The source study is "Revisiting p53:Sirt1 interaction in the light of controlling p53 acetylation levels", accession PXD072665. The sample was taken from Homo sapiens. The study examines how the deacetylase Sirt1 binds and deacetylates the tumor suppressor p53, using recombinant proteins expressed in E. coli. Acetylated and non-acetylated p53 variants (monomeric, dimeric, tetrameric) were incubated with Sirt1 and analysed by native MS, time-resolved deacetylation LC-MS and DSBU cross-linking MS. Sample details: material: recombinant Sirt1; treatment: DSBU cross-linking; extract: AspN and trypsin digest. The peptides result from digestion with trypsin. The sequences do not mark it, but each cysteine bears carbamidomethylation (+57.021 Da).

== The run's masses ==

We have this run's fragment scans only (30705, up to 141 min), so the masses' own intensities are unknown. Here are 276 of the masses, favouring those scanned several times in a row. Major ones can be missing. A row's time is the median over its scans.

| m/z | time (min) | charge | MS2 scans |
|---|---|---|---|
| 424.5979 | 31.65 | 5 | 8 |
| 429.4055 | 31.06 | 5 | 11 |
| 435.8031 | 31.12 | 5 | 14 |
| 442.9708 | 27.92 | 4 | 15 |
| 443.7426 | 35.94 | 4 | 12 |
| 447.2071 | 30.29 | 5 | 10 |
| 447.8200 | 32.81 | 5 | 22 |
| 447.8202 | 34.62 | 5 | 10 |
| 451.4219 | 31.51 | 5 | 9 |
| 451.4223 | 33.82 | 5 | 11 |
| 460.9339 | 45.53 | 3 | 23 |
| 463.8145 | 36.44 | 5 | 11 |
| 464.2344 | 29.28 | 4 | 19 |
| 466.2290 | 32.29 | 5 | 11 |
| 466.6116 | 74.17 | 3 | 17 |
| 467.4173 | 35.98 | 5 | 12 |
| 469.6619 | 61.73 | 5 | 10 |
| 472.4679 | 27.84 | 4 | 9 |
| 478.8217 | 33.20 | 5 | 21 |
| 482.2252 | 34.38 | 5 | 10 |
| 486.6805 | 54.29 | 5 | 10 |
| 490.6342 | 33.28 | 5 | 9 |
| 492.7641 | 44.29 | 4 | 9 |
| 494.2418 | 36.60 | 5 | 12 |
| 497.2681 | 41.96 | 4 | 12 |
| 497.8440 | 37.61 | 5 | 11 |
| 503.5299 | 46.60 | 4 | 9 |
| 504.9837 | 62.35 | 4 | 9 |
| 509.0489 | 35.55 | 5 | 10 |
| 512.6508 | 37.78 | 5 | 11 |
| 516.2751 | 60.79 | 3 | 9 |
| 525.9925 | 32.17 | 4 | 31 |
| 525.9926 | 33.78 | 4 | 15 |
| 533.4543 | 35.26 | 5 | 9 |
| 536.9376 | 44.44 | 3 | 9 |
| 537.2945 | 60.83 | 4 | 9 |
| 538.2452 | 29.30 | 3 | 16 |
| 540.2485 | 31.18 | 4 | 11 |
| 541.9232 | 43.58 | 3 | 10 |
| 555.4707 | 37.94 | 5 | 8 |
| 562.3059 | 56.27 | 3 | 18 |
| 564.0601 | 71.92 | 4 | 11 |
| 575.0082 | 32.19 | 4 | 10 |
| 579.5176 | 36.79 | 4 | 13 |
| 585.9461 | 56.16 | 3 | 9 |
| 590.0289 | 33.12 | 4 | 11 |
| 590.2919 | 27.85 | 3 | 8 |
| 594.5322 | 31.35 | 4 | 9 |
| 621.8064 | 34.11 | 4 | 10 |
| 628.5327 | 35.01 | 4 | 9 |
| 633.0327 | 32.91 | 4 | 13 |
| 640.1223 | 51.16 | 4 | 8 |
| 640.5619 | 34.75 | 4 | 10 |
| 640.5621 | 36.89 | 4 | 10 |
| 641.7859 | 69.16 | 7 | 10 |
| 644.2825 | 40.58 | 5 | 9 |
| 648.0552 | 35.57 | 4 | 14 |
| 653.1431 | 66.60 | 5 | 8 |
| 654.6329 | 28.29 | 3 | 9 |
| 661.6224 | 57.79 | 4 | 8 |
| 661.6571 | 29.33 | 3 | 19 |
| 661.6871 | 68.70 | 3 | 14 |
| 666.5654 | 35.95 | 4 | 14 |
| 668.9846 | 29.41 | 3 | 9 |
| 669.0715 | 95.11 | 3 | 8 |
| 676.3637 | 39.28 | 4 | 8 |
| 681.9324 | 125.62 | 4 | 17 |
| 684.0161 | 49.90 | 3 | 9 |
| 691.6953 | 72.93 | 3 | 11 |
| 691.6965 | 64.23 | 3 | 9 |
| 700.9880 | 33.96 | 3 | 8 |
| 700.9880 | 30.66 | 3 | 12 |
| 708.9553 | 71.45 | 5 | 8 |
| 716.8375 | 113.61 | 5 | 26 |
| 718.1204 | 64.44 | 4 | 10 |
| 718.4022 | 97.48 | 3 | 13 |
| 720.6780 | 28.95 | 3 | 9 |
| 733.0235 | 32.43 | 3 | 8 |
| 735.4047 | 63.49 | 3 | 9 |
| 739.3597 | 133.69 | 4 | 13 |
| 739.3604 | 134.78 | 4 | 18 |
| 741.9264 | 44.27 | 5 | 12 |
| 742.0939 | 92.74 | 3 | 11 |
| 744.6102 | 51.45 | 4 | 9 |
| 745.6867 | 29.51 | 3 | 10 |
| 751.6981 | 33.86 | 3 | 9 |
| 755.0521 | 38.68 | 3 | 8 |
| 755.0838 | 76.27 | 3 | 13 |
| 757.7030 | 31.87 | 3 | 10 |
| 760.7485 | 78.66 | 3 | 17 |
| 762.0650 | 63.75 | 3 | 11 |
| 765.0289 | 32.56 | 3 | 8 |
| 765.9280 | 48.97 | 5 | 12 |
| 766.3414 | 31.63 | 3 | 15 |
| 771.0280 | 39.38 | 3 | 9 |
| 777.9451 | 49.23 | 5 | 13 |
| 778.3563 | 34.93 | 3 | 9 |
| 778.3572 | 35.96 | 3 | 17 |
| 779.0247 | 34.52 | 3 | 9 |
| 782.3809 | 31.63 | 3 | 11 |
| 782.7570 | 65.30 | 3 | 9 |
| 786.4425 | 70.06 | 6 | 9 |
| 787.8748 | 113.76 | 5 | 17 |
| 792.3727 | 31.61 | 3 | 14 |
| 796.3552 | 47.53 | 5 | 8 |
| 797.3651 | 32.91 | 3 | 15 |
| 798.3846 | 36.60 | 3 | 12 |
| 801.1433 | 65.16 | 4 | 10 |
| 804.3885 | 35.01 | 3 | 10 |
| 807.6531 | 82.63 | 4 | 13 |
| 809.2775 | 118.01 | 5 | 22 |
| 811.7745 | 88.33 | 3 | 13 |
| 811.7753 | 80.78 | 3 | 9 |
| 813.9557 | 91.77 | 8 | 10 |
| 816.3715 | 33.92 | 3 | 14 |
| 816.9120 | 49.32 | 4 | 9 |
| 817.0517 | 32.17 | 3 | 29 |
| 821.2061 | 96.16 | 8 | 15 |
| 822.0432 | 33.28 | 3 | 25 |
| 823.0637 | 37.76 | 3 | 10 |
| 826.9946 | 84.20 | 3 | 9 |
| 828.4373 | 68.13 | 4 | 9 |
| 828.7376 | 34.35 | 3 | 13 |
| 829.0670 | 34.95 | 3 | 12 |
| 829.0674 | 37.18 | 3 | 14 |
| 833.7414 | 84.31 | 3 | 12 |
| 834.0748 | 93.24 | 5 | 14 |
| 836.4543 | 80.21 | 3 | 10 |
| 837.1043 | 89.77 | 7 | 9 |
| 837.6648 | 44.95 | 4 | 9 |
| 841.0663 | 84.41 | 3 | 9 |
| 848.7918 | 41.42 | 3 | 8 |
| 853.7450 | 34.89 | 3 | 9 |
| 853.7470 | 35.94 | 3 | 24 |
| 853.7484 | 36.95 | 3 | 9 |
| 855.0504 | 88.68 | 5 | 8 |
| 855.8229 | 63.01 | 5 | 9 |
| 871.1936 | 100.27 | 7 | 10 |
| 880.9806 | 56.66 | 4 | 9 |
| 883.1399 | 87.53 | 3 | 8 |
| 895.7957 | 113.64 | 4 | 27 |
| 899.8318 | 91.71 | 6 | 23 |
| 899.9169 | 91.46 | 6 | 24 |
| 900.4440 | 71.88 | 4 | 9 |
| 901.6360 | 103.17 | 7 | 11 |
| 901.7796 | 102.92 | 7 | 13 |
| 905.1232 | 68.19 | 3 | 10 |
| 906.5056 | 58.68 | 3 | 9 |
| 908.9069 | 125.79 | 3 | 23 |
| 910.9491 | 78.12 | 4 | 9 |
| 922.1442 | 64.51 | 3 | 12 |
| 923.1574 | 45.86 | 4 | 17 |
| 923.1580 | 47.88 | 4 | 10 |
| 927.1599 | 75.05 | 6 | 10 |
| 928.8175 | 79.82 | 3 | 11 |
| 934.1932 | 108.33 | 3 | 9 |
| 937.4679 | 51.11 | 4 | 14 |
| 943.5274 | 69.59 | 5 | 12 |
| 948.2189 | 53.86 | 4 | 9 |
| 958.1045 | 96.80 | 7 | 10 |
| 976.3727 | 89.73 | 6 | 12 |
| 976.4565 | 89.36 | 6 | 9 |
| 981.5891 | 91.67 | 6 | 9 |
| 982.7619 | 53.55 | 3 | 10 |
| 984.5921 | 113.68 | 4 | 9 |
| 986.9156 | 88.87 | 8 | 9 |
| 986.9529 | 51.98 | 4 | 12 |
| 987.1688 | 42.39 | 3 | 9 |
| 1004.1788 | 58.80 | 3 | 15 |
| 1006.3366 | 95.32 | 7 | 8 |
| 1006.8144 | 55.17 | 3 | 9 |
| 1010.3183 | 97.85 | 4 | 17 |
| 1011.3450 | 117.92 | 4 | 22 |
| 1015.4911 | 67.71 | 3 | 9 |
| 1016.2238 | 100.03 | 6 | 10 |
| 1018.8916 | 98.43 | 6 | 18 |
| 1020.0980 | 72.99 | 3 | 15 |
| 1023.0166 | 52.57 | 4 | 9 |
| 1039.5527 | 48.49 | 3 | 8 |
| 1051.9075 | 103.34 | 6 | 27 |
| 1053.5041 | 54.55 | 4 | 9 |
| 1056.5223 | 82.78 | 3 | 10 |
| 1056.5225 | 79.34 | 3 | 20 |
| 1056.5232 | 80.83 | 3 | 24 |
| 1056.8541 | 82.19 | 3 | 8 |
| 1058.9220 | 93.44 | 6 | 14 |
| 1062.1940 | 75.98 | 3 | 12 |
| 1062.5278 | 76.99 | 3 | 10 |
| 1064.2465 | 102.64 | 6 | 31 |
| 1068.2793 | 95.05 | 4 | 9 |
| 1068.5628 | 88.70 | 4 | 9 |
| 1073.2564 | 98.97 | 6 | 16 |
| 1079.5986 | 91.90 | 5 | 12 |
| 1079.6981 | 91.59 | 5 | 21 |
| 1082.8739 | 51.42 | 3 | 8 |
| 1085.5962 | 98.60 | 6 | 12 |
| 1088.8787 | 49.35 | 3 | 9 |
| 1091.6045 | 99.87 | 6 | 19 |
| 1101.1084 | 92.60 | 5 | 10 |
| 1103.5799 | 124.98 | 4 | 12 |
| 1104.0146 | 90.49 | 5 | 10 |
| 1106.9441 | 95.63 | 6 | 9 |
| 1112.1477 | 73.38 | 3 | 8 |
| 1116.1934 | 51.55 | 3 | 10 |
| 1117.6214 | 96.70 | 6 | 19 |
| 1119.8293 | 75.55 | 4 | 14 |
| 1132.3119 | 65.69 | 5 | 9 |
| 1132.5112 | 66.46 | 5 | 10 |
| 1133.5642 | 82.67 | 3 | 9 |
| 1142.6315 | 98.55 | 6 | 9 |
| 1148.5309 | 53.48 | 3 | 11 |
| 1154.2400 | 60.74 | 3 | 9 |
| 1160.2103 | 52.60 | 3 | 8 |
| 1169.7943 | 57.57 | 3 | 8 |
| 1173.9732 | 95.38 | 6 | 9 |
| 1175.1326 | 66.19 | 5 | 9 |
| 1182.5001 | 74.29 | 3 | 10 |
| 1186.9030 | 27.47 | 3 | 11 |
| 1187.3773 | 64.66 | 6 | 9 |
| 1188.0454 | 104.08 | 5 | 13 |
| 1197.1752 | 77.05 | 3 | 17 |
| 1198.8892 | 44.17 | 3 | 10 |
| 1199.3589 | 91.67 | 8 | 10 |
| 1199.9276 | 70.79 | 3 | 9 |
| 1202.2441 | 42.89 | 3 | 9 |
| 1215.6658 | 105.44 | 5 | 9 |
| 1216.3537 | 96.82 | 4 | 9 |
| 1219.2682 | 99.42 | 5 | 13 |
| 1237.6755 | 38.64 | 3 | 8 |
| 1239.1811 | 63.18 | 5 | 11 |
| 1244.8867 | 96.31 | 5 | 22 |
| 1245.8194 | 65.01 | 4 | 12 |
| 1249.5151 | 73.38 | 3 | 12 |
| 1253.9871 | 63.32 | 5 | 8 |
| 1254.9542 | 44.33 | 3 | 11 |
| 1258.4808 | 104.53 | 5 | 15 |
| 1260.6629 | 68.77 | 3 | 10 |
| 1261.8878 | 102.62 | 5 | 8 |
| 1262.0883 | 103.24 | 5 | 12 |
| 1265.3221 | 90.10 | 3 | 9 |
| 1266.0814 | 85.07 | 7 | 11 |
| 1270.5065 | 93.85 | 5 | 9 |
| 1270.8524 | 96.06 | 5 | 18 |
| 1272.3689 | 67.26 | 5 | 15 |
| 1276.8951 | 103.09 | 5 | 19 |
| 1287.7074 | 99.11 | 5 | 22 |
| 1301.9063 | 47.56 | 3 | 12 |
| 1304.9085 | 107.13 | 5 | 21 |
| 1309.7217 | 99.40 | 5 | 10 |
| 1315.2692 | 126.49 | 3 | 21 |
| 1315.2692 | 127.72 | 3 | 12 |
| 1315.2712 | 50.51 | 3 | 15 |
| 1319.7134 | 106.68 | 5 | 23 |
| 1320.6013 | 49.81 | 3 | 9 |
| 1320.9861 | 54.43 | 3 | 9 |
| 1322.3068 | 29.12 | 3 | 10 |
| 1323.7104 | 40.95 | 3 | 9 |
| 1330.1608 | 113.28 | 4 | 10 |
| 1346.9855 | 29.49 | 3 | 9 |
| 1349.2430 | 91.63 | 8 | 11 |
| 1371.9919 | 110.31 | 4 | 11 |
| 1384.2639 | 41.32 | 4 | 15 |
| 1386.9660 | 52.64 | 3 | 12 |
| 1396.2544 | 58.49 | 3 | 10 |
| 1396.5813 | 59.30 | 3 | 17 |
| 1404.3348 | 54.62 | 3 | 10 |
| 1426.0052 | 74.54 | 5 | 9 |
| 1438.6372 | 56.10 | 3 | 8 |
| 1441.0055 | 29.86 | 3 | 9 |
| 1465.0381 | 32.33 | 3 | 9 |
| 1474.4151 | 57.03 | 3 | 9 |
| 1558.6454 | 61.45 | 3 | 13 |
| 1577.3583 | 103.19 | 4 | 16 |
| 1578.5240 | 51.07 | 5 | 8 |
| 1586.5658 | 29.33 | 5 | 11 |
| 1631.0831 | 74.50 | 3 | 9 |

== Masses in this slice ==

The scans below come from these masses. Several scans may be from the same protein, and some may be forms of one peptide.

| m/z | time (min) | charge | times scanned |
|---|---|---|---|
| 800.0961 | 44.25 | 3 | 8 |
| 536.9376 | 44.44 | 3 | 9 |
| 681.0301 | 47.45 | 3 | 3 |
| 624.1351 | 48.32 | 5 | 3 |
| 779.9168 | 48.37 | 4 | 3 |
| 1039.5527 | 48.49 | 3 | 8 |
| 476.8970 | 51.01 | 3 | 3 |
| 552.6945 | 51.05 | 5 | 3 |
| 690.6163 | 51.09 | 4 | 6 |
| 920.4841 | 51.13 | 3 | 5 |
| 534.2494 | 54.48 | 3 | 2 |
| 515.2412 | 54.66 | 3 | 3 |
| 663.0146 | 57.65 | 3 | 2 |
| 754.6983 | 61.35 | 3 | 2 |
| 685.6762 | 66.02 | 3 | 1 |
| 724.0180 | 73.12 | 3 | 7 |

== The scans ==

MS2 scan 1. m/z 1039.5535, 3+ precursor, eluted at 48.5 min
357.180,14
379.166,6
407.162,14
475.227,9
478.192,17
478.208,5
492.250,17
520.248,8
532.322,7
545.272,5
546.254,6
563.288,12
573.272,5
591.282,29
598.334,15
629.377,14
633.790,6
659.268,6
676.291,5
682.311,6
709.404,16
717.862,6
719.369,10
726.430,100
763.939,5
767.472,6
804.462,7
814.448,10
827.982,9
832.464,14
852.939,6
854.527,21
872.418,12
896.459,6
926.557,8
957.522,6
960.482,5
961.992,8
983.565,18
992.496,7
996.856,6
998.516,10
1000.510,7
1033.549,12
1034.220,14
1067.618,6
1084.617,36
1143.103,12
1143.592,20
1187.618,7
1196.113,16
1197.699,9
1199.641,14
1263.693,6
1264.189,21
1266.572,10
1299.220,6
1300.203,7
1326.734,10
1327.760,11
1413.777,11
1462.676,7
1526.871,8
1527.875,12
Rank 1: LGGEYAKLCCNPVKLSEITEKPPRTQK, probability 99%
Protein: NAD-dependent protein deacetylase sirtuin-1 (SIRT1, Q96EB6)
Identified fragments: 357.180 (b4); 407.162 (internal GGEY); 492.250 (a5); 520.248 (b5); 532.322 (y4); 563.288 (a6); 573.272 (b6-H2O); 591.282 (b6); 629.377 (y5); 633.790 (b11^2); 682.311 (b12^2); 709.404 (y6-NH3); 719.369 (b7); 726.430 (y6); 763.939 (y13^2); 804.462 (a8); 814.448 (b8-H2O); 827.982 (y14^2); 832.464 (b8); 854.527 (y7); 960.482 (b17^2); 983.565 (y8); 992.496 (b9); 1033.549 (parent-H2O^3); 1084.617 (y9); 1143.103 (y19^2); 1187.618 (b21-NH3^2); 1196.113 (b21^2); 1197.699 (y10); 1199.641 (y20^2); 1263.693 (y21^2); 1266.572 (b11); 1299.220 (y22^2); 1326.734 (y11); 1413.777 (y12); 1462.676 (b13); 1526.871 (y13); 1527.875 (y13 isotope)

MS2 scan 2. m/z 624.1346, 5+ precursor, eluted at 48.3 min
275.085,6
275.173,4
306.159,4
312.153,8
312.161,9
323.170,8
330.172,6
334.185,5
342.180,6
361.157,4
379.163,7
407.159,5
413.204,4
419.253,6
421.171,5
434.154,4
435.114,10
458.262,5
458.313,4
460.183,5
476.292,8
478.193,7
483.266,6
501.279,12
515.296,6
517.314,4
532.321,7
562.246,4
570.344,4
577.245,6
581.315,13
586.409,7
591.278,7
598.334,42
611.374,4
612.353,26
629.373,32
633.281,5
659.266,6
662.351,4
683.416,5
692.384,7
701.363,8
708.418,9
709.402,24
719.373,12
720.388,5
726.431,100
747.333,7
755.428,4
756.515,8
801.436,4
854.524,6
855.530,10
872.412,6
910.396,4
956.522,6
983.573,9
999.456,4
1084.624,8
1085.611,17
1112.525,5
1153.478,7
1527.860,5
Same neutral mass as scan 1, at another charge and at about the same time. The peaks in common include that scan's b6, b7, y4, y5, y6, y7, y8 and y9.
Rank 1: LGGEYAKLCCNPVKLSEITEKPPRTQK, probability 90%
Protein: NAD-dependent protein deacetylase sirtuin-1 (SIRT1, Q96EB6)
Identified fragments: 275.173 (y2); 407.159 (internal GGEY); 419.253 (y7-NH3^2); 421.171 (internal GEYA); 434.154 (internal LCC); 435.114 (internal CCN); 458.262 (internal KLSE); 476.292 (internal YAKL); 483.266 (internal PRTQ); 515.296 (y4-NH3); 532.321 (y4); 562.246 (internal KLCC); 591.278 (b6); 611.374 (y5-H2O); 612.353 (y5-NH3); 629.373 (y5); 701.363 (b7-H2O); 708.418 (y6-H2O); 709.402 (y6-NH3); 719.373 (b7); 726.431 (y6); 755.428 (y13-NH3^2); 854.524 (y7); 983.573 (y8); 1084.624 (y9)

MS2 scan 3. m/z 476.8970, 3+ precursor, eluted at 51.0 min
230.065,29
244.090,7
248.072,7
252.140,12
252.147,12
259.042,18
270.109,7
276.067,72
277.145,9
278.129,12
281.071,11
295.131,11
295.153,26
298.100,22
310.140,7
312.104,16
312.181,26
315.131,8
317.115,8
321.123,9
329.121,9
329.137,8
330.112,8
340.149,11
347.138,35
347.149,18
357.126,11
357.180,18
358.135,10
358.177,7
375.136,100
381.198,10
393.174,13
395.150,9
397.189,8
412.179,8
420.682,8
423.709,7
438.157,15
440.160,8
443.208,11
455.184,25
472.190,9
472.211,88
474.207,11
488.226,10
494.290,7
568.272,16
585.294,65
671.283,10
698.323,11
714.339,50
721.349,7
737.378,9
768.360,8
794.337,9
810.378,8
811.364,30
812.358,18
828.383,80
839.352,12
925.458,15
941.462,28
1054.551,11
Rank 1: CDVIINELCHR, probability 99%
Protein: NAD-dependent protein deacetylase sirtuin-1 (SIRT1, Q96EB6)
Identified fragments: 248.072 (a2); 276.067 (b2); 295.153 (y2-NH3); 298.100 (internal CH); 312.181 (y2); 347.138 (a3); 357.126 (b3-H2O); 357.180 (internal INE); 375.136 (b3); 455.184 (y3-NH3); 472.211 (y3); 488.226 (b4); 568.272 (y4-NH3); 585.294 (y4); 698.323 (b6-NH3); 714.339 (y5); 810.378 (y6-H2O); 811.364 (y6-NH3); 828.383 (y6); 941.462 (y7); 1054.551 (y8)

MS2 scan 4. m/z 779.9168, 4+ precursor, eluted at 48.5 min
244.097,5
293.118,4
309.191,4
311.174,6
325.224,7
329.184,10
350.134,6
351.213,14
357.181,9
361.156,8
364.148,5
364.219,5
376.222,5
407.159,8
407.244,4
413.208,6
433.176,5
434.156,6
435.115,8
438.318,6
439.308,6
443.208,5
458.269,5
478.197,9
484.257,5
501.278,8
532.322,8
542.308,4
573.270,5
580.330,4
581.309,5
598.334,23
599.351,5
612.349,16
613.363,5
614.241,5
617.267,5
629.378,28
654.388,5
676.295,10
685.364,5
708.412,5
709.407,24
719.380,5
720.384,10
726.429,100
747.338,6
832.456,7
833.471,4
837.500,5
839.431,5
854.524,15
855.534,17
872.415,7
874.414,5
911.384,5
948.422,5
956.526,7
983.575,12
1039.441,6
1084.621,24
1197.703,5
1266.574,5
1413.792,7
The same neutral mass as scan 1, in a different charge state and at about the same time. The peaks in common include scan 1's y4, y5, y6, y7, y8, y9, y10 and y12.
Rank 1: LGGEYAKLCCNPVKLSEITEKPPRTQK, probability 99%
Protein: NAD-dependent protein deacetylase sirtuin-1 (SIRT1, Q96EB6)
Identified fragments: 244.097 (internal GGE); 293.118 (internal EY); 311.174 (internal NPV); 325.224 (internal PVK); 329.184 (a4); 357.181 (b4); 376.222 (y3); 407.159 (internal GGEY); 434.156 (internal LCC); 435.115 (internal CCN); 532.322 (y4); 573.270 (b6-H2O); 599.351 (y10^2); 612.349 (y5-NH3); 629.378 (y5); 654.388 (internal PVKLSE); 708.412 (y6-H2O); 709.407 (y6-NH3); 719.380 (b7); 726.429 (y6); 832.456 (b8); 837.500 (y7-NH3); 854.524 (y7); 983.575 (y8); 1084.621 (y9); 1197.703 (y10); 1266.574 (b11); 1413.792 (y12)

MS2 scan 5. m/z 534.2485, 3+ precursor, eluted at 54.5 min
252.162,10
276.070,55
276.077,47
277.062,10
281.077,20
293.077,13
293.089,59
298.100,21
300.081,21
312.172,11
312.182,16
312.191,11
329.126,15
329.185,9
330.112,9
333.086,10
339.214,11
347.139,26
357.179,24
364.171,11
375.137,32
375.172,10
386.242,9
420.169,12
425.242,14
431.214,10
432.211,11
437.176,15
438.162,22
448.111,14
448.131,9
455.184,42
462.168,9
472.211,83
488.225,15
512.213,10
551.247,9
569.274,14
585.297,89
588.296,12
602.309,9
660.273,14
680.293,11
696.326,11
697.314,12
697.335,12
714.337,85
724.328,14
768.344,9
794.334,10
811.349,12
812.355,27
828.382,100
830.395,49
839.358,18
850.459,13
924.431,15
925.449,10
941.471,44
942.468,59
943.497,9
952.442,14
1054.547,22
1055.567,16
Against scan 3, the neutral mass is about 172.05 Da heavier. Shared peaks include that scan's y2, y3, y4, y5, y6, y7 and y8. Shifted by that mass: that scan's b2 to 448.111 (b4 here), b4 to 660.273 (b6 here).
Rank 1: GDCDVIINELCHR, probability 99%
Protein: NAD-dependent protein deacetylase sirtuin-1 (SIRT1, Q96EB6)
Identified fragments: 312.182 (y2); 333.086 (b3); 357.179 (internal INE); 375.137 (internal CDV); 448.111 (b4); 455.184 (y3-NH3); 472.211 (y3); 585.297 (y4); 660.273 (b6); 696.326 (y5-H2O); 697.314 (y5-NH3); 714.337 (y5); 811.349 (y6-NH3); 828.382 (y6); 924.431 (y7-NH3); 941.471 (y7); 1054.547 (y8)

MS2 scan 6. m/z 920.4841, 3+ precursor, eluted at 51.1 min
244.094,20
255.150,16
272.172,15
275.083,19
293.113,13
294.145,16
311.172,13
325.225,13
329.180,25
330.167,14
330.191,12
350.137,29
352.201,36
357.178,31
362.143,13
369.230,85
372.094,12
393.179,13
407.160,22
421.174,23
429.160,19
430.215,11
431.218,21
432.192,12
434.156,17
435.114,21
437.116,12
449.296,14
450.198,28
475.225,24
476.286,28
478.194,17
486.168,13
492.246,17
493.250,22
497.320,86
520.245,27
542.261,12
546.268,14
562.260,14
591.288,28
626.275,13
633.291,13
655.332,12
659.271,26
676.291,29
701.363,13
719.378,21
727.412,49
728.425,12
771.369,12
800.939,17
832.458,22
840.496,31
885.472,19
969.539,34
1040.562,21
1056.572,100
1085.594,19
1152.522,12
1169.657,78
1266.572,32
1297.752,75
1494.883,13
Relative to scan 2, the neutral mass is about 357.21 Da lighter. Recurring here: that scan's b7. Moved by the same mass: that scan's y5 to 272.172 (y2 here), y6 to 369.230 (y3 here), y7 to 497.320 (y4 here), y9 to 727.412 (y6 here).
Rank 1: LGGEYAKLCCNPVKLSEITEKPPR, probability 99%
Protein: NAD-dependent protein deacetylase sirtuin-1 (SIRT1, Q96EB6)
Identified fragments: 244.094 (internal GGE); 272.172 (y2); 275.083 (internal CN); 293.113 (internal EY); 311.172 (internal NPV); 325.225 (internal PVK); 329.180 (a4); 330.167 (internal LSE); 350.137 (internal GEY); 352.201 (y3-NH3); 357.178 (b4); 369.230 (y3); 407.160 (internal GGEY); 421.174 (internal GEYA); 431.218 (internal SEIT); 434.156 (internal LCC); 435.114 (internal CCN); 476.286 (internal YAKL); 492.246 (a5); 497.320 (y4); 520.245 (b5); 701.363 (b7-H2O); 719.378 (b7); 727.412 (y6); 832.458 (b8); 840.496 (y7); 969.539 (y8); 1056.572 (y9); 1152.522 (b10); 1169.657 (y10); 1266.572 (b11); 1297.752 (y11)

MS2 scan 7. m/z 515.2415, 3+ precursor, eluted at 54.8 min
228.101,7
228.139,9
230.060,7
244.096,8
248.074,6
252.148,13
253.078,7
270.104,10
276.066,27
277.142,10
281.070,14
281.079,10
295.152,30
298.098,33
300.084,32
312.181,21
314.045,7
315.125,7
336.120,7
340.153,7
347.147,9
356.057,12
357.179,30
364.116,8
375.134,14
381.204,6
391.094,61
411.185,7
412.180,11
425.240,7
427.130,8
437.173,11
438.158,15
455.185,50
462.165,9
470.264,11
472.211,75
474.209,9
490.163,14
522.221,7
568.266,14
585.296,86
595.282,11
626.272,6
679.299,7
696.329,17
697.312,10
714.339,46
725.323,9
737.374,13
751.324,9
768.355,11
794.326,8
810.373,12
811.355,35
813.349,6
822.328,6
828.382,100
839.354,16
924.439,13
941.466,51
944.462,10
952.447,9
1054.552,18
Relative to scan 5, this peptide measures about 57.02 Da lighter. The peaks in common include scan 5's y2, y3, y4, y5, y6, y7 and y8. Shifted by that mass: that scan's b3 to 276.066 (b2 here), b4 to 391.094 (b3 here).
Rank 1: DCDVIINELCHR, probability 99%
Protein: NAD-dependent protein deacetylase sirtuin-1 (SIRT1, Q96EB6)
Identified fragments: 244.096 (internal NE); 248.074 (a2); 270.104 (internal CH-CO); 276.066 (b2); 295.152 (y2-NH3); 298.098 (internal CH); 312.181 (y2); 357.179 (internal INE); 375.134 (internal CDV); 391.094 (b3); 411.185 (internal LCH); 455.185 (y3-NH3); 462.165 (a4); 470.264 (internal IINE); 472.211 (y3); 490.163 (b4); 568.266 (y4-NH3); 585.296 (y4); 696.329 (y5-H2O); 697.312 (y5-NH3); 714.339 (y5); 810.373 (y6-H2O); 811.355 (y6-NH3); 813.349 (b7-NH3); 828.382 (y6); 924.439 (y7-NH3); 941.466 (y7); 1054.552 (y8)

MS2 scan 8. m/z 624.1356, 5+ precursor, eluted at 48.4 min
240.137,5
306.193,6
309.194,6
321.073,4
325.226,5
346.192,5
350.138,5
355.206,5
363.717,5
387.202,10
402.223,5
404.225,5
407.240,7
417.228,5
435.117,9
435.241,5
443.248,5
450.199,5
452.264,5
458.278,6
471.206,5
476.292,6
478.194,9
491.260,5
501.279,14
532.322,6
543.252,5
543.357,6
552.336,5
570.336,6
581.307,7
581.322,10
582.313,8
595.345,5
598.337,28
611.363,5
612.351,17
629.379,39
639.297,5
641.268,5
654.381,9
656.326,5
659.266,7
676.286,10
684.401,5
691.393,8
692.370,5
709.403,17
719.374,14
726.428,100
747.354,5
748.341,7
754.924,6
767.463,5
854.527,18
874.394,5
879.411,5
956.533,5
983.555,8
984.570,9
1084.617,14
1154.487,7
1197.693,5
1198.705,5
Same neutral mass as scan 1, at another charge and at about the same time. Shared peaks include scan 1's b7, y4, y5, y6, y7, y8, y9 and y10.
Rank 1: LGGEYAKLCCNPVKLSEITEKPPRTQK, probability 90%
Protein: NAD-dependent protein deacetylase sirtuin-1 (SIRT1, Q96EB6)
Identified fragments: 325.226 (internal PVK); 350.138 (internal GEY); 355.206 (y6-NH3^2); 363.717 (y6^2); 443.248 (internal LSEI); 452.264 (internal PPRT); 471.206 (internal CNPV); 476.292 (internal YAKL); 532.322 (y4); 611.363 (y5-H2O); 612.351 (y5-NH3); 629.379 (y5); 654.381 (internal PVKLSE); 709.403 (y6-NH3); 719.374 (b7); 726.428 (y6); 754.924 (y13-H2O^2); 854.527 (y7); 983.555 (y8); 1084.617 (y9); 1197.693 (y10); 1198.705 (y10 isotope)

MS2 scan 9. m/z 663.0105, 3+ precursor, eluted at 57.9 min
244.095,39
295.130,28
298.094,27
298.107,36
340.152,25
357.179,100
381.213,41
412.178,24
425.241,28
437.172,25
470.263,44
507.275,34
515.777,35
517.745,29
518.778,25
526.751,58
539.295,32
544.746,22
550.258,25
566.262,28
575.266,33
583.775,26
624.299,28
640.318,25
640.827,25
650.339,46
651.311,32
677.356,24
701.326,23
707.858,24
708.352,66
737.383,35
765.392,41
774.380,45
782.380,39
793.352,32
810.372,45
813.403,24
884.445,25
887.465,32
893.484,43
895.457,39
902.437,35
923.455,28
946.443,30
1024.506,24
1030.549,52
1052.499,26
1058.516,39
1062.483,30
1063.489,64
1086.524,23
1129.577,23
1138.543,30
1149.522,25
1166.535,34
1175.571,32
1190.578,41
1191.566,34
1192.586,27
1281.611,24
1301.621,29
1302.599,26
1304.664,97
Rank 1: DVIINELCHRLGGEYAK, probability 90%
Protein: NAD-dependent protein deacetylase sirtuin-1 (SIRT1, Q96EB6)
Identified fragments: 381.213 (y3); 515.777 (y9^2); 550.258 (y5-NH3); 624.299 (y6); 707.858 (y12-H2O^2); 737.383 (y7); 893.484 (y8); 1030.549 (y9); 1190.578 (y10)

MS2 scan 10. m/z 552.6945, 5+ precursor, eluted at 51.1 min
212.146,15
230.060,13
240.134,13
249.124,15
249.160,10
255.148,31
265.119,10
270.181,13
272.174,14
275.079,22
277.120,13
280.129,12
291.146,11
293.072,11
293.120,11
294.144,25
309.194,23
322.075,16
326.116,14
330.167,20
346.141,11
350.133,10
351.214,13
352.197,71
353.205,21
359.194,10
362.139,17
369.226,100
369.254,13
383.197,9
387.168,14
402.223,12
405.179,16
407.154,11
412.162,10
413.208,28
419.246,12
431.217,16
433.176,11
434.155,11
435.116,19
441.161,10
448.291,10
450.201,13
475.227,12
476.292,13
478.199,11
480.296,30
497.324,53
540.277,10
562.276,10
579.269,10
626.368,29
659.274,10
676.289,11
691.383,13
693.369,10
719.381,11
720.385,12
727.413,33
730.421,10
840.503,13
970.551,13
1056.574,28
The same neutral mass as scan 6, in a different charge state and at about the same time. Shared peaks include that scan's b7, y2, y3, y4, y6, y7 and y9.
Rank 1: LGGEYAKLCCNPVKLSEITEKPPR, probability 90%
Protein: NAD-dependent protein deacetylase sirtuin-1 (SIRT1, Q96EB6)
Identified fragments: 249.160 (y4^2); 255.148 (y2-NH3); 272.174 (y2); 330.167 (internal LSE); 351.214 (y3-H2O); 352.197 (y3-NH3); 359.194 (internal TEK); 369.226 (y3); 402.223 (internal KLC); 431.217 (internal SEIT); 434.155 (internal LCC); 435.116 (internal CCN); 476.292 (internal YAKL); 480.296 (y4-NH3); 497.324 (y4); 626.368 (y5); 691.383 (a7); 719.381 (b7); 727.413 (y6); 840.503 (y7); 1056.574 (y9)

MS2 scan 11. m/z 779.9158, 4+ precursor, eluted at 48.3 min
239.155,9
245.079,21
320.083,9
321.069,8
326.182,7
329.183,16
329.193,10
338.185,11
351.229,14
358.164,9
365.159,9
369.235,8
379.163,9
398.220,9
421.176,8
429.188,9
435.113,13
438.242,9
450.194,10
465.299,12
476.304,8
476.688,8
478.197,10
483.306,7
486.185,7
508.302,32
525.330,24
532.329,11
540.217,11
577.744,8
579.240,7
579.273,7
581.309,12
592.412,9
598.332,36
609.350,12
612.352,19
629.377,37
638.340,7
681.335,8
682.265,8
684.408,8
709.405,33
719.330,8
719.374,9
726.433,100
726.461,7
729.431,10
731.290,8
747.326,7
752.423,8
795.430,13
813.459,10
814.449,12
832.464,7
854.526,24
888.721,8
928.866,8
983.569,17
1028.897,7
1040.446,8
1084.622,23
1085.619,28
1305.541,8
Same neutral mass as scan 2, at another charge and at about the same time. Recurring here: scan 2's b7, y4, y5, y6, y7, y8 and y9.
Rank 1: LGGEYAKLCCNPVKLSEITEKPPRTQK, probability 90%
Protein: NAD-dependent protein deacetylase sirtuin-1 (SIRT1, Q96EB6)
Identified fragments: 421.176 (internal GEYA); 435.113 (internal CCN); 532.329 (y4); 612.352 (y5-NH3); 629.377 (y5); 709.405 (y6-NH3); 719.374 (b7); 726.433 (y6); 814.449 (b8-H2O); 832.464 (b8); 854.526 (y7); 983.569 (y8); 1084.622 (y9); 1085.619 (y9 isotope)

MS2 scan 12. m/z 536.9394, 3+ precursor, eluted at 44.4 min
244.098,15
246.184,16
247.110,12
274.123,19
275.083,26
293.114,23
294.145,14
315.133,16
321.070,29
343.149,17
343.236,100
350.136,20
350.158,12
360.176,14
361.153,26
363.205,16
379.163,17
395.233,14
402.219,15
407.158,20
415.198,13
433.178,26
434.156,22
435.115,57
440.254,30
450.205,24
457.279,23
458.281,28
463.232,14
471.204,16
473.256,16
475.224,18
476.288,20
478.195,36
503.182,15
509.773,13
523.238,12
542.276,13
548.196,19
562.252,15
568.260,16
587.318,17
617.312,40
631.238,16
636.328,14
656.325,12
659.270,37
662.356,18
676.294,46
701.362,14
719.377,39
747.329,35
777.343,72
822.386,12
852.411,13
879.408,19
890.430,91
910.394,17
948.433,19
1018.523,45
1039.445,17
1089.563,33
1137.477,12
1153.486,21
Rank 1: LGGEYAKLCCNPVK, probability 99%
Protein: NAD-dependent protein deacetylase sirtuin-1 (SIRT1, Q96EB6)
Identified fragments: 246.184 (y2); 343.236 (y3); 350.136 (internal GEY); 363.205 (internal YAK); 402.219 (internal KLC); 407.158 (internal GGEY); 434.156 (internal LCC); 435.115 (internal CCN); 440.254 (y4-NH3); 457.279 (y4); 471.204 (internal CNPV); 473.256 (internal AKLC); 476.288 (internal YAKL); 548.196 (internal LCCN); 562.252 (internal KLCC); 617.312 (y5); 701.362 (b7-H2O); 719.377 (b7); 777.343 (y6); 890.430 (y7); 1018.523 (y8); 1089.563 (y9)

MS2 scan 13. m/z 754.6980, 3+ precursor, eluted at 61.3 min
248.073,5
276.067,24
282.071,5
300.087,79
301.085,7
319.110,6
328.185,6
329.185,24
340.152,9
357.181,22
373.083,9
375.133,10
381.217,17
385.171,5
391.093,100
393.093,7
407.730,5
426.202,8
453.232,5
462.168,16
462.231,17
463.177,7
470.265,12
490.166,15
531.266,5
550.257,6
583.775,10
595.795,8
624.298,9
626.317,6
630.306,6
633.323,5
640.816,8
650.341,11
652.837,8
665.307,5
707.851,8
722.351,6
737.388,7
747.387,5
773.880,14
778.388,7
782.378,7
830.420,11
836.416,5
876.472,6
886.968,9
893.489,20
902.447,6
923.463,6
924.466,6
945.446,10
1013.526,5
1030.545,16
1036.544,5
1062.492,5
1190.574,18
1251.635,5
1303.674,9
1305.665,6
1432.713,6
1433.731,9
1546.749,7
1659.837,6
Compared with scan 9, this peptide measures about 275.06 Da heavier. Recurring here: scan 9's y3, y6, y7, y8, y9 and y10.
Rank 1: DCDVIINELCHRLGGEYAK, probability 99%
Protein: NAD-dependent protein deacetylase sirtuin-1 (SIRT1, Q96EB6)
Identified fragments: 248.073 (a2); 276.067 (b2); 357.181 (internal INE); 373.083 (b3-H2O); 375.133 (internal CDV); 381.217 (y3); 391.093 (b3); 462.168 (a4); 470.265 (internal IINE); 490.166 (b4); 550.257 (y5-NH3); 595.795 (y10^2); 624.298 (y6); 707.851 (y12-H2O^2); 737.388 (y7); 773.880 (y13^2); 830.420 (y14^2); 876.472 (y8-NH3); 886.968 (y15^2); 893.489 (y8); 1013.526 (y9-NH3); 1030.545 (y9); 1190.574 (y10); 1303.674 (y11); 1432.713 (y12); 1546.749 (y13); 1659.837 (y14)

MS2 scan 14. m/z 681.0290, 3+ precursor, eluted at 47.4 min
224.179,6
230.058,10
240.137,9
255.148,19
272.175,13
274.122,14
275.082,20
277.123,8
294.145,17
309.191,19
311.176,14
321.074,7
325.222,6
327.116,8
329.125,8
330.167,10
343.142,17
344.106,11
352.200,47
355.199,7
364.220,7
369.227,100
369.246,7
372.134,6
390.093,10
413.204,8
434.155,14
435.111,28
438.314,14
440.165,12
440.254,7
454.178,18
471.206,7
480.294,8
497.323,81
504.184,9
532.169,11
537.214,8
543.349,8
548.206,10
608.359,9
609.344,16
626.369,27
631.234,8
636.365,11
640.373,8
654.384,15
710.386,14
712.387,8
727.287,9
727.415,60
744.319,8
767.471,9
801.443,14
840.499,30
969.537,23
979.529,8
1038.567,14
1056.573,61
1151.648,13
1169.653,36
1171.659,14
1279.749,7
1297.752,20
Relative to scan 6, the neutral mass is about 718.37 Da lighter. The peaks in common include scan 6's y3, y4, y6, y7, y8, y9, y10 and y11. Moved by the same mass: scan 6's b10 to 434.155 (b3 here), b11 to 548.206 (b4 here).
Rank 1: LCCNPVKLSEITEKPPR, probability 99%
Protein: NAD-dependent protein deacetylase sirtuin-1 (SIRT1, Q96EB6)
Identified fragments: 255.148 (y2-NH3); 272.175 (y2); 274.122 (b2); 275.082 (internal CN); 311.176 (internal NPV); 330.167 (internal LSE); 352.200 (y3-NH3); 355.199 (y6-H2O^2); 369.227 (y3); 372.134 (internal CNP); 434.155 (b3); 435.111 (internal CCN); 471.206 (internal CNPV); 480.294 (y4-NH3); 497.323 (y4); 532.169 (internal CCNP); 548.206 (b4); 608.359 (y5-H2O); 609.344 (y5-NH3); 626.369 (y5); 640.373 (y11-H2O^2); 654.384 (internal PVKLSE); 710.386 (y6-NH3); 727.287 (b6-NH3); 727.415 (y6); 744.319 (b6); 840.499 (y7); 969.537 (y8); 1038.567 (y9-H2O); 1056.573 (y9); 1151.648 (y10-H2O); 1169.653 (y10); 1279.749 (y11-H2O); 1297.752 (y11)

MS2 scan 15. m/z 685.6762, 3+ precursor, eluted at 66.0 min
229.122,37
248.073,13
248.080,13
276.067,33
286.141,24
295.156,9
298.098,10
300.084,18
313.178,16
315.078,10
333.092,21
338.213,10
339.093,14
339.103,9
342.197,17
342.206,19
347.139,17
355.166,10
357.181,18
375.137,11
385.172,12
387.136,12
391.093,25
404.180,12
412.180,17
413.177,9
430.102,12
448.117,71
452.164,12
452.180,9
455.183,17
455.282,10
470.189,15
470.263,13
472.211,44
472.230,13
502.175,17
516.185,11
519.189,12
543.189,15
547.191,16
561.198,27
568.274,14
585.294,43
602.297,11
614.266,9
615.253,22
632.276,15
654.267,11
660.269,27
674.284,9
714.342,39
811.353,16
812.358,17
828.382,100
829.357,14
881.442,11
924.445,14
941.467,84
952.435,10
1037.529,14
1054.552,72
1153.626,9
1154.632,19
Relative to scan 5, the neutral mass is about 454.28 Da heavier. Shared peaks include scan 5's y3, y4, y5, y6, y7 and y8.
Rank 1: VELLGDCDVIINELCHR, probability 99%
Protein: NAD-dependent protein deacetylase sirtuin-1 (SIRT1, Q96EB6)
Identified fragments: 229.122 (b2); 248.073 (internal DC-CO); 276.067 (internal DC); 286.141 (internal LGD); 295.156 (y2-NH3); 298.098 (internal CH); 342.206 (b3); 357.181 (internal INE); 375.137 (internal CDV); 391.093 (internal DCD); 448.117 (internal GDCD); 455.183 (y3-NH3); 455.282 (b4); 470.263 (internal IINE); 472.211 (y3); 568.274 (y4-NH3); 585.294 (y4); 714.342 (y5); 811.353 (y6-NH3); 828.382 (y6); 924.445 (y7-NH3); 941.467 (y7); 1037.529 (y8-NH3); 1054.552 (y8); 1153.626 (y9)

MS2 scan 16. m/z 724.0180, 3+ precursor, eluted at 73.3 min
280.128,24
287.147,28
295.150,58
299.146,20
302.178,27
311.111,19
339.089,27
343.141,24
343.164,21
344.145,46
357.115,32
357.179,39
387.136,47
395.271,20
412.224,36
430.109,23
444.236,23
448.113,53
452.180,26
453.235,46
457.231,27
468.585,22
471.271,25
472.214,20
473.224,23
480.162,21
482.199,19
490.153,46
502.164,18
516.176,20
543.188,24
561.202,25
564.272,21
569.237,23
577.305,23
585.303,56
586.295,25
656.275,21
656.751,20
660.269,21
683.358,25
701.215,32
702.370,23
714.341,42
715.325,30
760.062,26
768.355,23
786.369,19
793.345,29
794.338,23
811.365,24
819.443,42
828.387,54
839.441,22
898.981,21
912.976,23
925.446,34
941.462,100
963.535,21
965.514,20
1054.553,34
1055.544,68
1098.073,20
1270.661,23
Relative to scan 15, this peptide measures about 115.03 Da heavier. The peaks in common include scan 15's y3, y4, y5, y6, y7 and y8. Shifted by that mass: that scan's b2 to 344.145 (b3 here), b3 to 457.231 (b4 here).
Rank 1: DVELLGDCDVIINELCHR, probability 99%
Protein: NAD-dependent protein deacetylase sirtuin-1 (SIRT1, Q96EB6)
Identified fragments: 295.150 (y2-NH3); 344.145 (b3); 357.179 (internal INE); 448.113 (internal GDCD); 457.231 (b4); 472.214 (y3); 577.305 (y9^2); 585.303 (y4); 714.341 (y5); 811.365 (y6-NH3); 828.387 (y6); 941.462 (y7); 1054.553 (y8)

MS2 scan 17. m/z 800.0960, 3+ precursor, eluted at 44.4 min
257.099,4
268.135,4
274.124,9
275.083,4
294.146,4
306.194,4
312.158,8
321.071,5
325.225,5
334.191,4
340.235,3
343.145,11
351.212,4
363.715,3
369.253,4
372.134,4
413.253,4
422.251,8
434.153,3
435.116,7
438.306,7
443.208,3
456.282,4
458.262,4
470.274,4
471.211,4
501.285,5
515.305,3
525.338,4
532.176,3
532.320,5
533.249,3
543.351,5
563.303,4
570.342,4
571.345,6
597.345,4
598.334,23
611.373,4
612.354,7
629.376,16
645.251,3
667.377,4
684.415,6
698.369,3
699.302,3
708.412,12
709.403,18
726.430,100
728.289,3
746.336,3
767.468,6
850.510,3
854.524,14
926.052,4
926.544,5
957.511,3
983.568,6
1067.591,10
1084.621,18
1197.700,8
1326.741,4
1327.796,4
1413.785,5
Against scan 14, this peptide measures about 357.20 Da heavier. The peaks in common include that scan's b2 and b3. Moved by the same mass: that scan's y2 to 629.376 (y5 here), y3 to 726.430 (y6 here), y4 to 854.524 (y7 here), y5 to 983.568 (y8 here), y6 to 1084.621 (y9 here).
Rank 1: LCCNPVKLSEITEKPPRTQK, probability 99%
Protein: NAD-dependent protein deacetylase sirtuin-1 (SIRT1, Q96EB6)
Identified fragments: 274.124 (b2); 275.083 (internal CN); 321.071 (internal CC); 325.225 (internal PVK); 363.715 (y6^2); 372.134 (internal CNP); 434.153 (b3); 435.116 (internal CCN); 458.262 (internal KLSE); 532.320 (y4); 611.373 (y5-H2O); 612.354 (y5-NH3); 629.376 (y5); 645.251 (b5); 708.412 (y6-H2O); 709.403 (y6-NH3); 726.430 (y6); 854.524 (y7); 926.052 (y16^2); 983.568 (y8); 1067.591 (y9-NH3); 1084.621 (y9); 1197.700 (y10); 1326.741 (y11); 1413.785 (y12)

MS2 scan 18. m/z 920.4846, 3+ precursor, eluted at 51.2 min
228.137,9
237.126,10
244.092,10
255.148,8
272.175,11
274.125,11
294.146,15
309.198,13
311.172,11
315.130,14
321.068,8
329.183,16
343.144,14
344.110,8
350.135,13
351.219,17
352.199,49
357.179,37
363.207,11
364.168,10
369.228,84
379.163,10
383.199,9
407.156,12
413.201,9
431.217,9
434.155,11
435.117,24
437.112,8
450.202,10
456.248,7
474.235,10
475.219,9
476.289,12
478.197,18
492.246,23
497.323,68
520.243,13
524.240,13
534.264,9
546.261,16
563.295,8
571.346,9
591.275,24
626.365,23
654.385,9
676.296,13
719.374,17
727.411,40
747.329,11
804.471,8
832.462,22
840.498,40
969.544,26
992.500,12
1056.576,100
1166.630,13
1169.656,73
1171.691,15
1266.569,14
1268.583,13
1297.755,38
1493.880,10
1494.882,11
Same precursor as scan 6 and at about the same time. Recurring here: scan 6's y3, y4, y6, y7, y8, y9, y10 and y11.
Rank 1: LGGEYAKLCCNPVKLSEITEKPPR, probability 99%
Protein: NAD-dependent protein deacetylase sirtuin-1 (SIRT1, Q96EB6)
Identified fragments: 228.137 (b3); 244.092 (internal GGE); 255.148 (y2-NH3); 272.175 (y2); 274.125 (internal LC); 311.172 (internal NPV); 321.068 (internal CC); 329.183 (a4); 350.135 (internal GEY); 351.219 (y3-H2O); 352.199 (y3-NH3); 357.179 (b4); 363.207 (internal YAK); 369.228 (y3); 407.156 (internal GGEY); 431.217 (internal SEIT); 434.155 (internal LCC); 435.117 (internal CCN); 456.248 (internal TEKP); 476.289 (internal YAKL); 492.246 (a5); 497.323 (y4); 520.243 (b5); 591.275 (b6); 626.365 (y5); 654.385 (internal PVKLSE); 719.374 (b7); 727.411 (y6); 804.471 (y14^2); 832.462 (b8); 840.498 (y7); 969.544 (y8); 992.500 (b9); 1056.576 (y9); 1169.656 (y10); 1266.569 (b11); 1297.755 (y11); 1493.880 (y13); 1494.882 (y13 isotope)

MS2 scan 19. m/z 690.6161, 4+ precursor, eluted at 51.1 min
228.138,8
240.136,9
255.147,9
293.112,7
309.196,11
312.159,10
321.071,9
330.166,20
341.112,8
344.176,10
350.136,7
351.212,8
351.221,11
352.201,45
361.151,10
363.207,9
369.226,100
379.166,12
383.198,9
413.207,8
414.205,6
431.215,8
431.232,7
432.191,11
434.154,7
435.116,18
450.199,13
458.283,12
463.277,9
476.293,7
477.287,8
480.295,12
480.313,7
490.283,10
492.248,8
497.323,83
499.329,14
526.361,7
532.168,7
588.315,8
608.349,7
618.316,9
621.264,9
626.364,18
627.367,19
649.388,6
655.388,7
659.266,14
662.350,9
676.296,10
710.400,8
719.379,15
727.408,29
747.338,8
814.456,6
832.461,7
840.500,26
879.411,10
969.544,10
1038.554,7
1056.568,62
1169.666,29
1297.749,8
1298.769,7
Same neutral mass as scan 10, in a different charge state and at about the same time. Recurring here: scan 10's b7, y3, y4, y5, y6, y7 and y9.
Rank 1: LGGEYAKLCCNPVKLSEITEKPPR, probability 99%
Protein: NAD-dependent protein deacetylase sirtuin-1 (SIRT1, Q96EB6)
Identified fragments: 228.138 (b3); 255.147 (y2-NH3); 312.159 (internal LSE-H2O); 321.071 (internal CC); 330.166 (internal LSE); 350.136 (internal GEY); 352.201 (y3-NH3); 363.207 (internal YAK); 369.226 (y3); 431.215 (internal SEIT); 434.154 (internal LCC); 435.116 (internal CCN); 476.293 (internal YAKL); 480.295 (y4-NH3); 492.248 (internal EYAK); 497.323 (y4); 532.168 (internal CCNP); 608.349 (y5-H2O); 626.364 (y5); 649.388 (y11^2); 710.400 (y6-NH3); 719.379 (b7); 727.408 (y6); 814.456 (b8-H2O); 832.461 (b8); 840.500 (y7); 969.544 (y8); 1038.554 (y9-H2O); 1056.568 (y9); 1169.666 (y10); 1297.749 (y11)

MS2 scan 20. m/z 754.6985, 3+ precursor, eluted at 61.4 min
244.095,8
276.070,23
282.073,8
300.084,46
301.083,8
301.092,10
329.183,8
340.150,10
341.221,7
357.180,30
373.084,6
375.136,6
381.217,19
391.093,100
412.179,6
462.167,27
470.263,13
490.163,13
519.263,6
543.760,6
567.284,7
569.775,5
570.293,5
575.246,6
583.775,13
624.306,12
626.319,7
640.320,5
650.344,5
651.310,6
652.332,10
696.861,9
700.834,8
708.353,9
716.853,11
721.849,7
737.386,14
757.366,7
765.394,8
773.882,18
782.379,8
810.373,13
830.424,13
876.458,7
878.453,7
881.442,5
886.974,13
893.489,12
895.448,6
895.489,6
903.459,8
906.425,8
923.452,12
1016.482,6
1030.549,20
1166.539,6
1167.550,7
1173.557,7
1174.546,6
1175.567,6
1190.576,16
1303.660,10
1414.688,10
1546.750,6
The same precursor as scan 13 and at about the same time. Recurring here: that scan's y8, y9, y10, y11, y13, y13^2, y14^2 and y15^2.
Rank 1: DCDVIINELCHRLGGEYAK, probability 99%
Protein: NAD-dependent protein deacetylase sirtuin-1 (SIRT1, Q96EB6)
Identified fragments: 244.095 (internal NE); 276.070 (b2); 341.221 (internal IIN); 357.180 (internal INE); 373.084 (b3-H2O); 375.136 (internal CDV); 381.217 (y3); 391.093 (b3); 462.167 (a4); 470.263 (internal IINE); 490.163 (b4); 567.284 (y5); 624.306 (y6); 652.332 (y11^2); 708.353 (y12-NH3^2); 716.853 (y12^2); 737.386 (y7); 773.882 (y13^2); 830.424 (y14^2); 876.458 (y8-NH3); 878.453 (y15-NH3^2); 886.974 (y15^2); 893.489 (y8); 1030.549 (y9); 1173.557 (y10-NH3); 1190.576 (y10); 1303.660 (y11); 1414.688 (y12-H2O); 1546.750 (y13)

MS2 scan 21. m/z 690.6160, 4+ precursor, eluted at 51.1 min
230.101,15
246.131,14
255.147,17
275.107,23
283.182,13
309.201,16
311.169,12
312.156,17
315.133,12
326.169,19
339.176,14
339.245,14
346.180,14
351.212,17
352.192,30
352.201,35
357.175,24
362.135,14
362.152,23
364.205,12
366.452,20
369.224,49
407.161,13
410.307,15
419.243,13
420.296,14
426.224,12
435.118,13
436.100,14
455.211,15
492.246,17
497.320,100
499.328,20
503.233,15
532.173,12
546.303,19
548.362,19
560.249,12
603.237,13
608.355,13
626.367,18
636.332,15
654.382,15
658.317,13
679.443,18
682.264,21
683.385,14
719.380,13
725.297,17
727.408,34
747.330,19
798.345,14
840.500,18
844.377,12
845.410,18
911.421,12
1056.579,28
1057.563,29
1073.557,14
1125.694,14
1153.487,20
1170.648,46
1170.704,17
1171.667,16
Same precursor as scan 19 and at about the same time. Shared peaks include that scan's b7, y3, y4, y5, y6, y7 and y9.
Rank 1: LGGEYAKLCCNPVKLSEITEKPPR, probability 90%
Protein: NAD-dependent protein deacetylase sirtuin-1 (SIRT1, Q96EB6)
Identified fragments: 255.147 (y2-NH3); 311.169 (internal NPV); 351.212 (y3-H2O); 352.201 (y3-NH3); 357.175 (b4); 364.205 (y6^2); 369.224 (y3); 492.246 (internal EYAK); 497.320 (y4); 608.355 (y5-H2O); 626.367 (y5); 654.382 (internal PVKLSE); 719.380 (b7); 727.408 (y6); 840.500 (y7); 1056.579 (y9)

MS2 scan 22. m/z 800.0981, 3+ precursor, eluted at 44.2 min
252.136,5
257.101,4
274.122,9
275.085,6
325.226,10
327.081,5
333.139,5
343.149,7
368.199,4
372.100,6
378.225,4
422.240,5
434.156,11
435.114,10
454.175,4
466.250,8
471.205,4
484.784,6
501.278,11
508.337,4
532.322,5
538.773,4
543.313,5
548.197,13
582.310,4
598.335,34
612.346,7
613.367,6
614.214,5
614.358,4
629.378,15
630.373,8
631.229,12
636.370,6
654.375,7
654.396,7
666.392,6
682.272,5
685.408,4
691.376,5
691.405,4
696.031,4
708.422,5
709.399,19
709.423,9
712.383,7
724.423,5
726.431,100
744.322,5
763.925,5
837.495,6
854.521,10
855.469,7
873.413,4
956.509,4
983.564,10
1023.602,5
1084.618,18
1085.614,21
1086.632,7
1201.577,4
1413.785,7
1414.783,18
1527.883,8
Same precursor as scan 17 and at about the same time. The peaks in common include scan 17's b3, y4, y5, y6, y7, y8, y9 and y12.
Rank 1: LCCNPVKLSEITEKPPRTQK, probability 99%
Protein: NAD-dependent protein deacetylase sirtuin-1 (SIRT1, Q96EB6)
Identified fragments: 274.122 (b2); 275.085 (internal CN); 325.226 (internal PVK); 434.156 (b3); 435.114 (internal CCN); 471.205 (internal CNPV); 532.322 (y4); 548.197 (b4); 612.346 (y5-NH3); 629.378 (y5); 708.422 (y6-H2O); 709.399 (y6-NH3); 726.431 (y6); 744.322 (b6); 763.925 (y13^2); 837.495 (y7-NH3); 854.521 (y7); 983.564 (y8); 1084.618 (y9); 1085.614 (y9 isotope); 1201.577 (b10); 1413.785 (y12)

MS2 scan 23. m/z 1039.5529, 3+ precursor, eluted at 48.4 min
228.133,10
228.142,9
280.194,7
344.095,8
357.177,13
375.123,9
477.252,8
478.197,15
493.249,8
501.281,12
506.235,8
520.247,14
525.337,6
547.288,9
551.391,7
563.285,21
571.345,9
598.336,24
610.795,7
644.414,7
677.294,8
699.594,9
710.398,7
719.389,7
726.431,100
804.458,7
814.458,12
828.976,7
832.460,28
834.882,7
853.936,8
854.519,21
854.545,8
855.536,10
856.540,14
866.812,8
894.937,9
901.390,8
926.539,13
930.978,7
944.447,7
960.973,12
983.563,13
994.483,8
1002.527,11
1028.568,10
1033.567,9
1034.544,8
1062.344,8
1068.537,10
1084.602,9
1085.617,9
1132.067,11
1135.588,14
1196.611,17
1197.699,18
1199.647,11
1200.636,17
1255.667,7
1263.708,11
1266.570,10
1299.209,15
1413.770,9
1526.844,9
The same neutral mass as scan 2, at another charge and at about the same time. Recurring here: that scan's y6, y7, y8 and y9.
Rank 1: LGGEYAKLCCNPVKLSEITEKPPRTQK, probability 99%
Protein: NAD-dependent protein deacetylase sirtuin-1 (SIRT1, Q96EB6)
Identified fragments: 228.133 (b3); 357.177 (b4); 520.247 (b5); 726.431 (y6); 814.458 (b8-H2O); 832.460 (b8); 854.519 (y7); 983.563 (y8); 1084.602 (y9); 1132.067 (b20^2); 1197.699 (y10); 1199.647 (y20^2); 1266.570 (b11); 1299.209 (y22^2); 1413.770 (y12); 1526.844 (y13)

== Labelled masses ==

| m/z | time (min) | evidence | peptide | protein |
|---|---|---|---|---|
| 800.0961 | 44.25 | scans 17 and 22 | LCCNPVKLSEITEKPPRTQK | SIRT1 |
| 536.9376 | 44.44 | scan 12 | LGGEYAKLCCNPVK | SIRT1 |
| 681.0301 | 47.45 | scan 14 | LCCNPVKLSEITEKPPR | SIRT1 |
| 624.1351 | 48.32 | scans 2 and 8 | LGGEYAKLCCNPVKLSEITEKPPRTQK | SIRT1 |
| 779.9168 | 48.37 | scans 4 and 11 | LGGEYAKLCCNPVKLSEITEKPPRTQK | SIRT1 |
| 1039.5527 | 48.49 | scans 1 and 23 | LGGEYAKLCCNPVKLSEITEKPPRTQK | SIRT1 |
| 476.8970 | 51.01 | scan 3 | CDVIINELCHR | SIRT1 |
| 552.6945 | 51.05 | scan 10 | LGGEYAKLCCNPVKLSEITEKPPR | SIRT1 |
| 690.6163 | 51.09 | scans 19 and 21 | LGGEYAKLCCNPVKLSEITEKPPR | SIRT1 |
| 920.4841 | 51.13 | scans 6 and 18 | LGGEYAKLCCNPVKLSEITEKPPR | SIRT1 |
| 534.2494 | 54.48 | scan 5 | GDCDVIINELCHR | SIRT1 |
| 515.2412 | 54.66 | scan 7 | DCDVIINELCHR | SIRT1 |
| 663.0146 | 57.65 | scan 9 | DVIINELCHRLGGEYAK | SIRT1 |
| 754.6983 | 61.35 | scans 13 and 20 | DCDVIINELCHRLGGEYAK | SIRT1 |
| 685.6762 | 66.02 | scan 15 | VELLGDCDVIINELCHR | SIRT1 |
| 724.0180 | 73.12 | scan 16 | DVELLGDCDVIINELCHR | SIRT1 |

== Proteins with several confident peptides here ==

- Scans 1, 2, 3, 4, 5, 6, 7, 8, 9, 10, 11, 12, 13, 14, 15, 16, 17, 18, 19, 20, 21, 22 and 23: 12 peptides of NAD-dependent protein deacetylase sirtuin-1 (SIRT1, Q96EB6). These scans cover residues 475-519 of its 747 residues.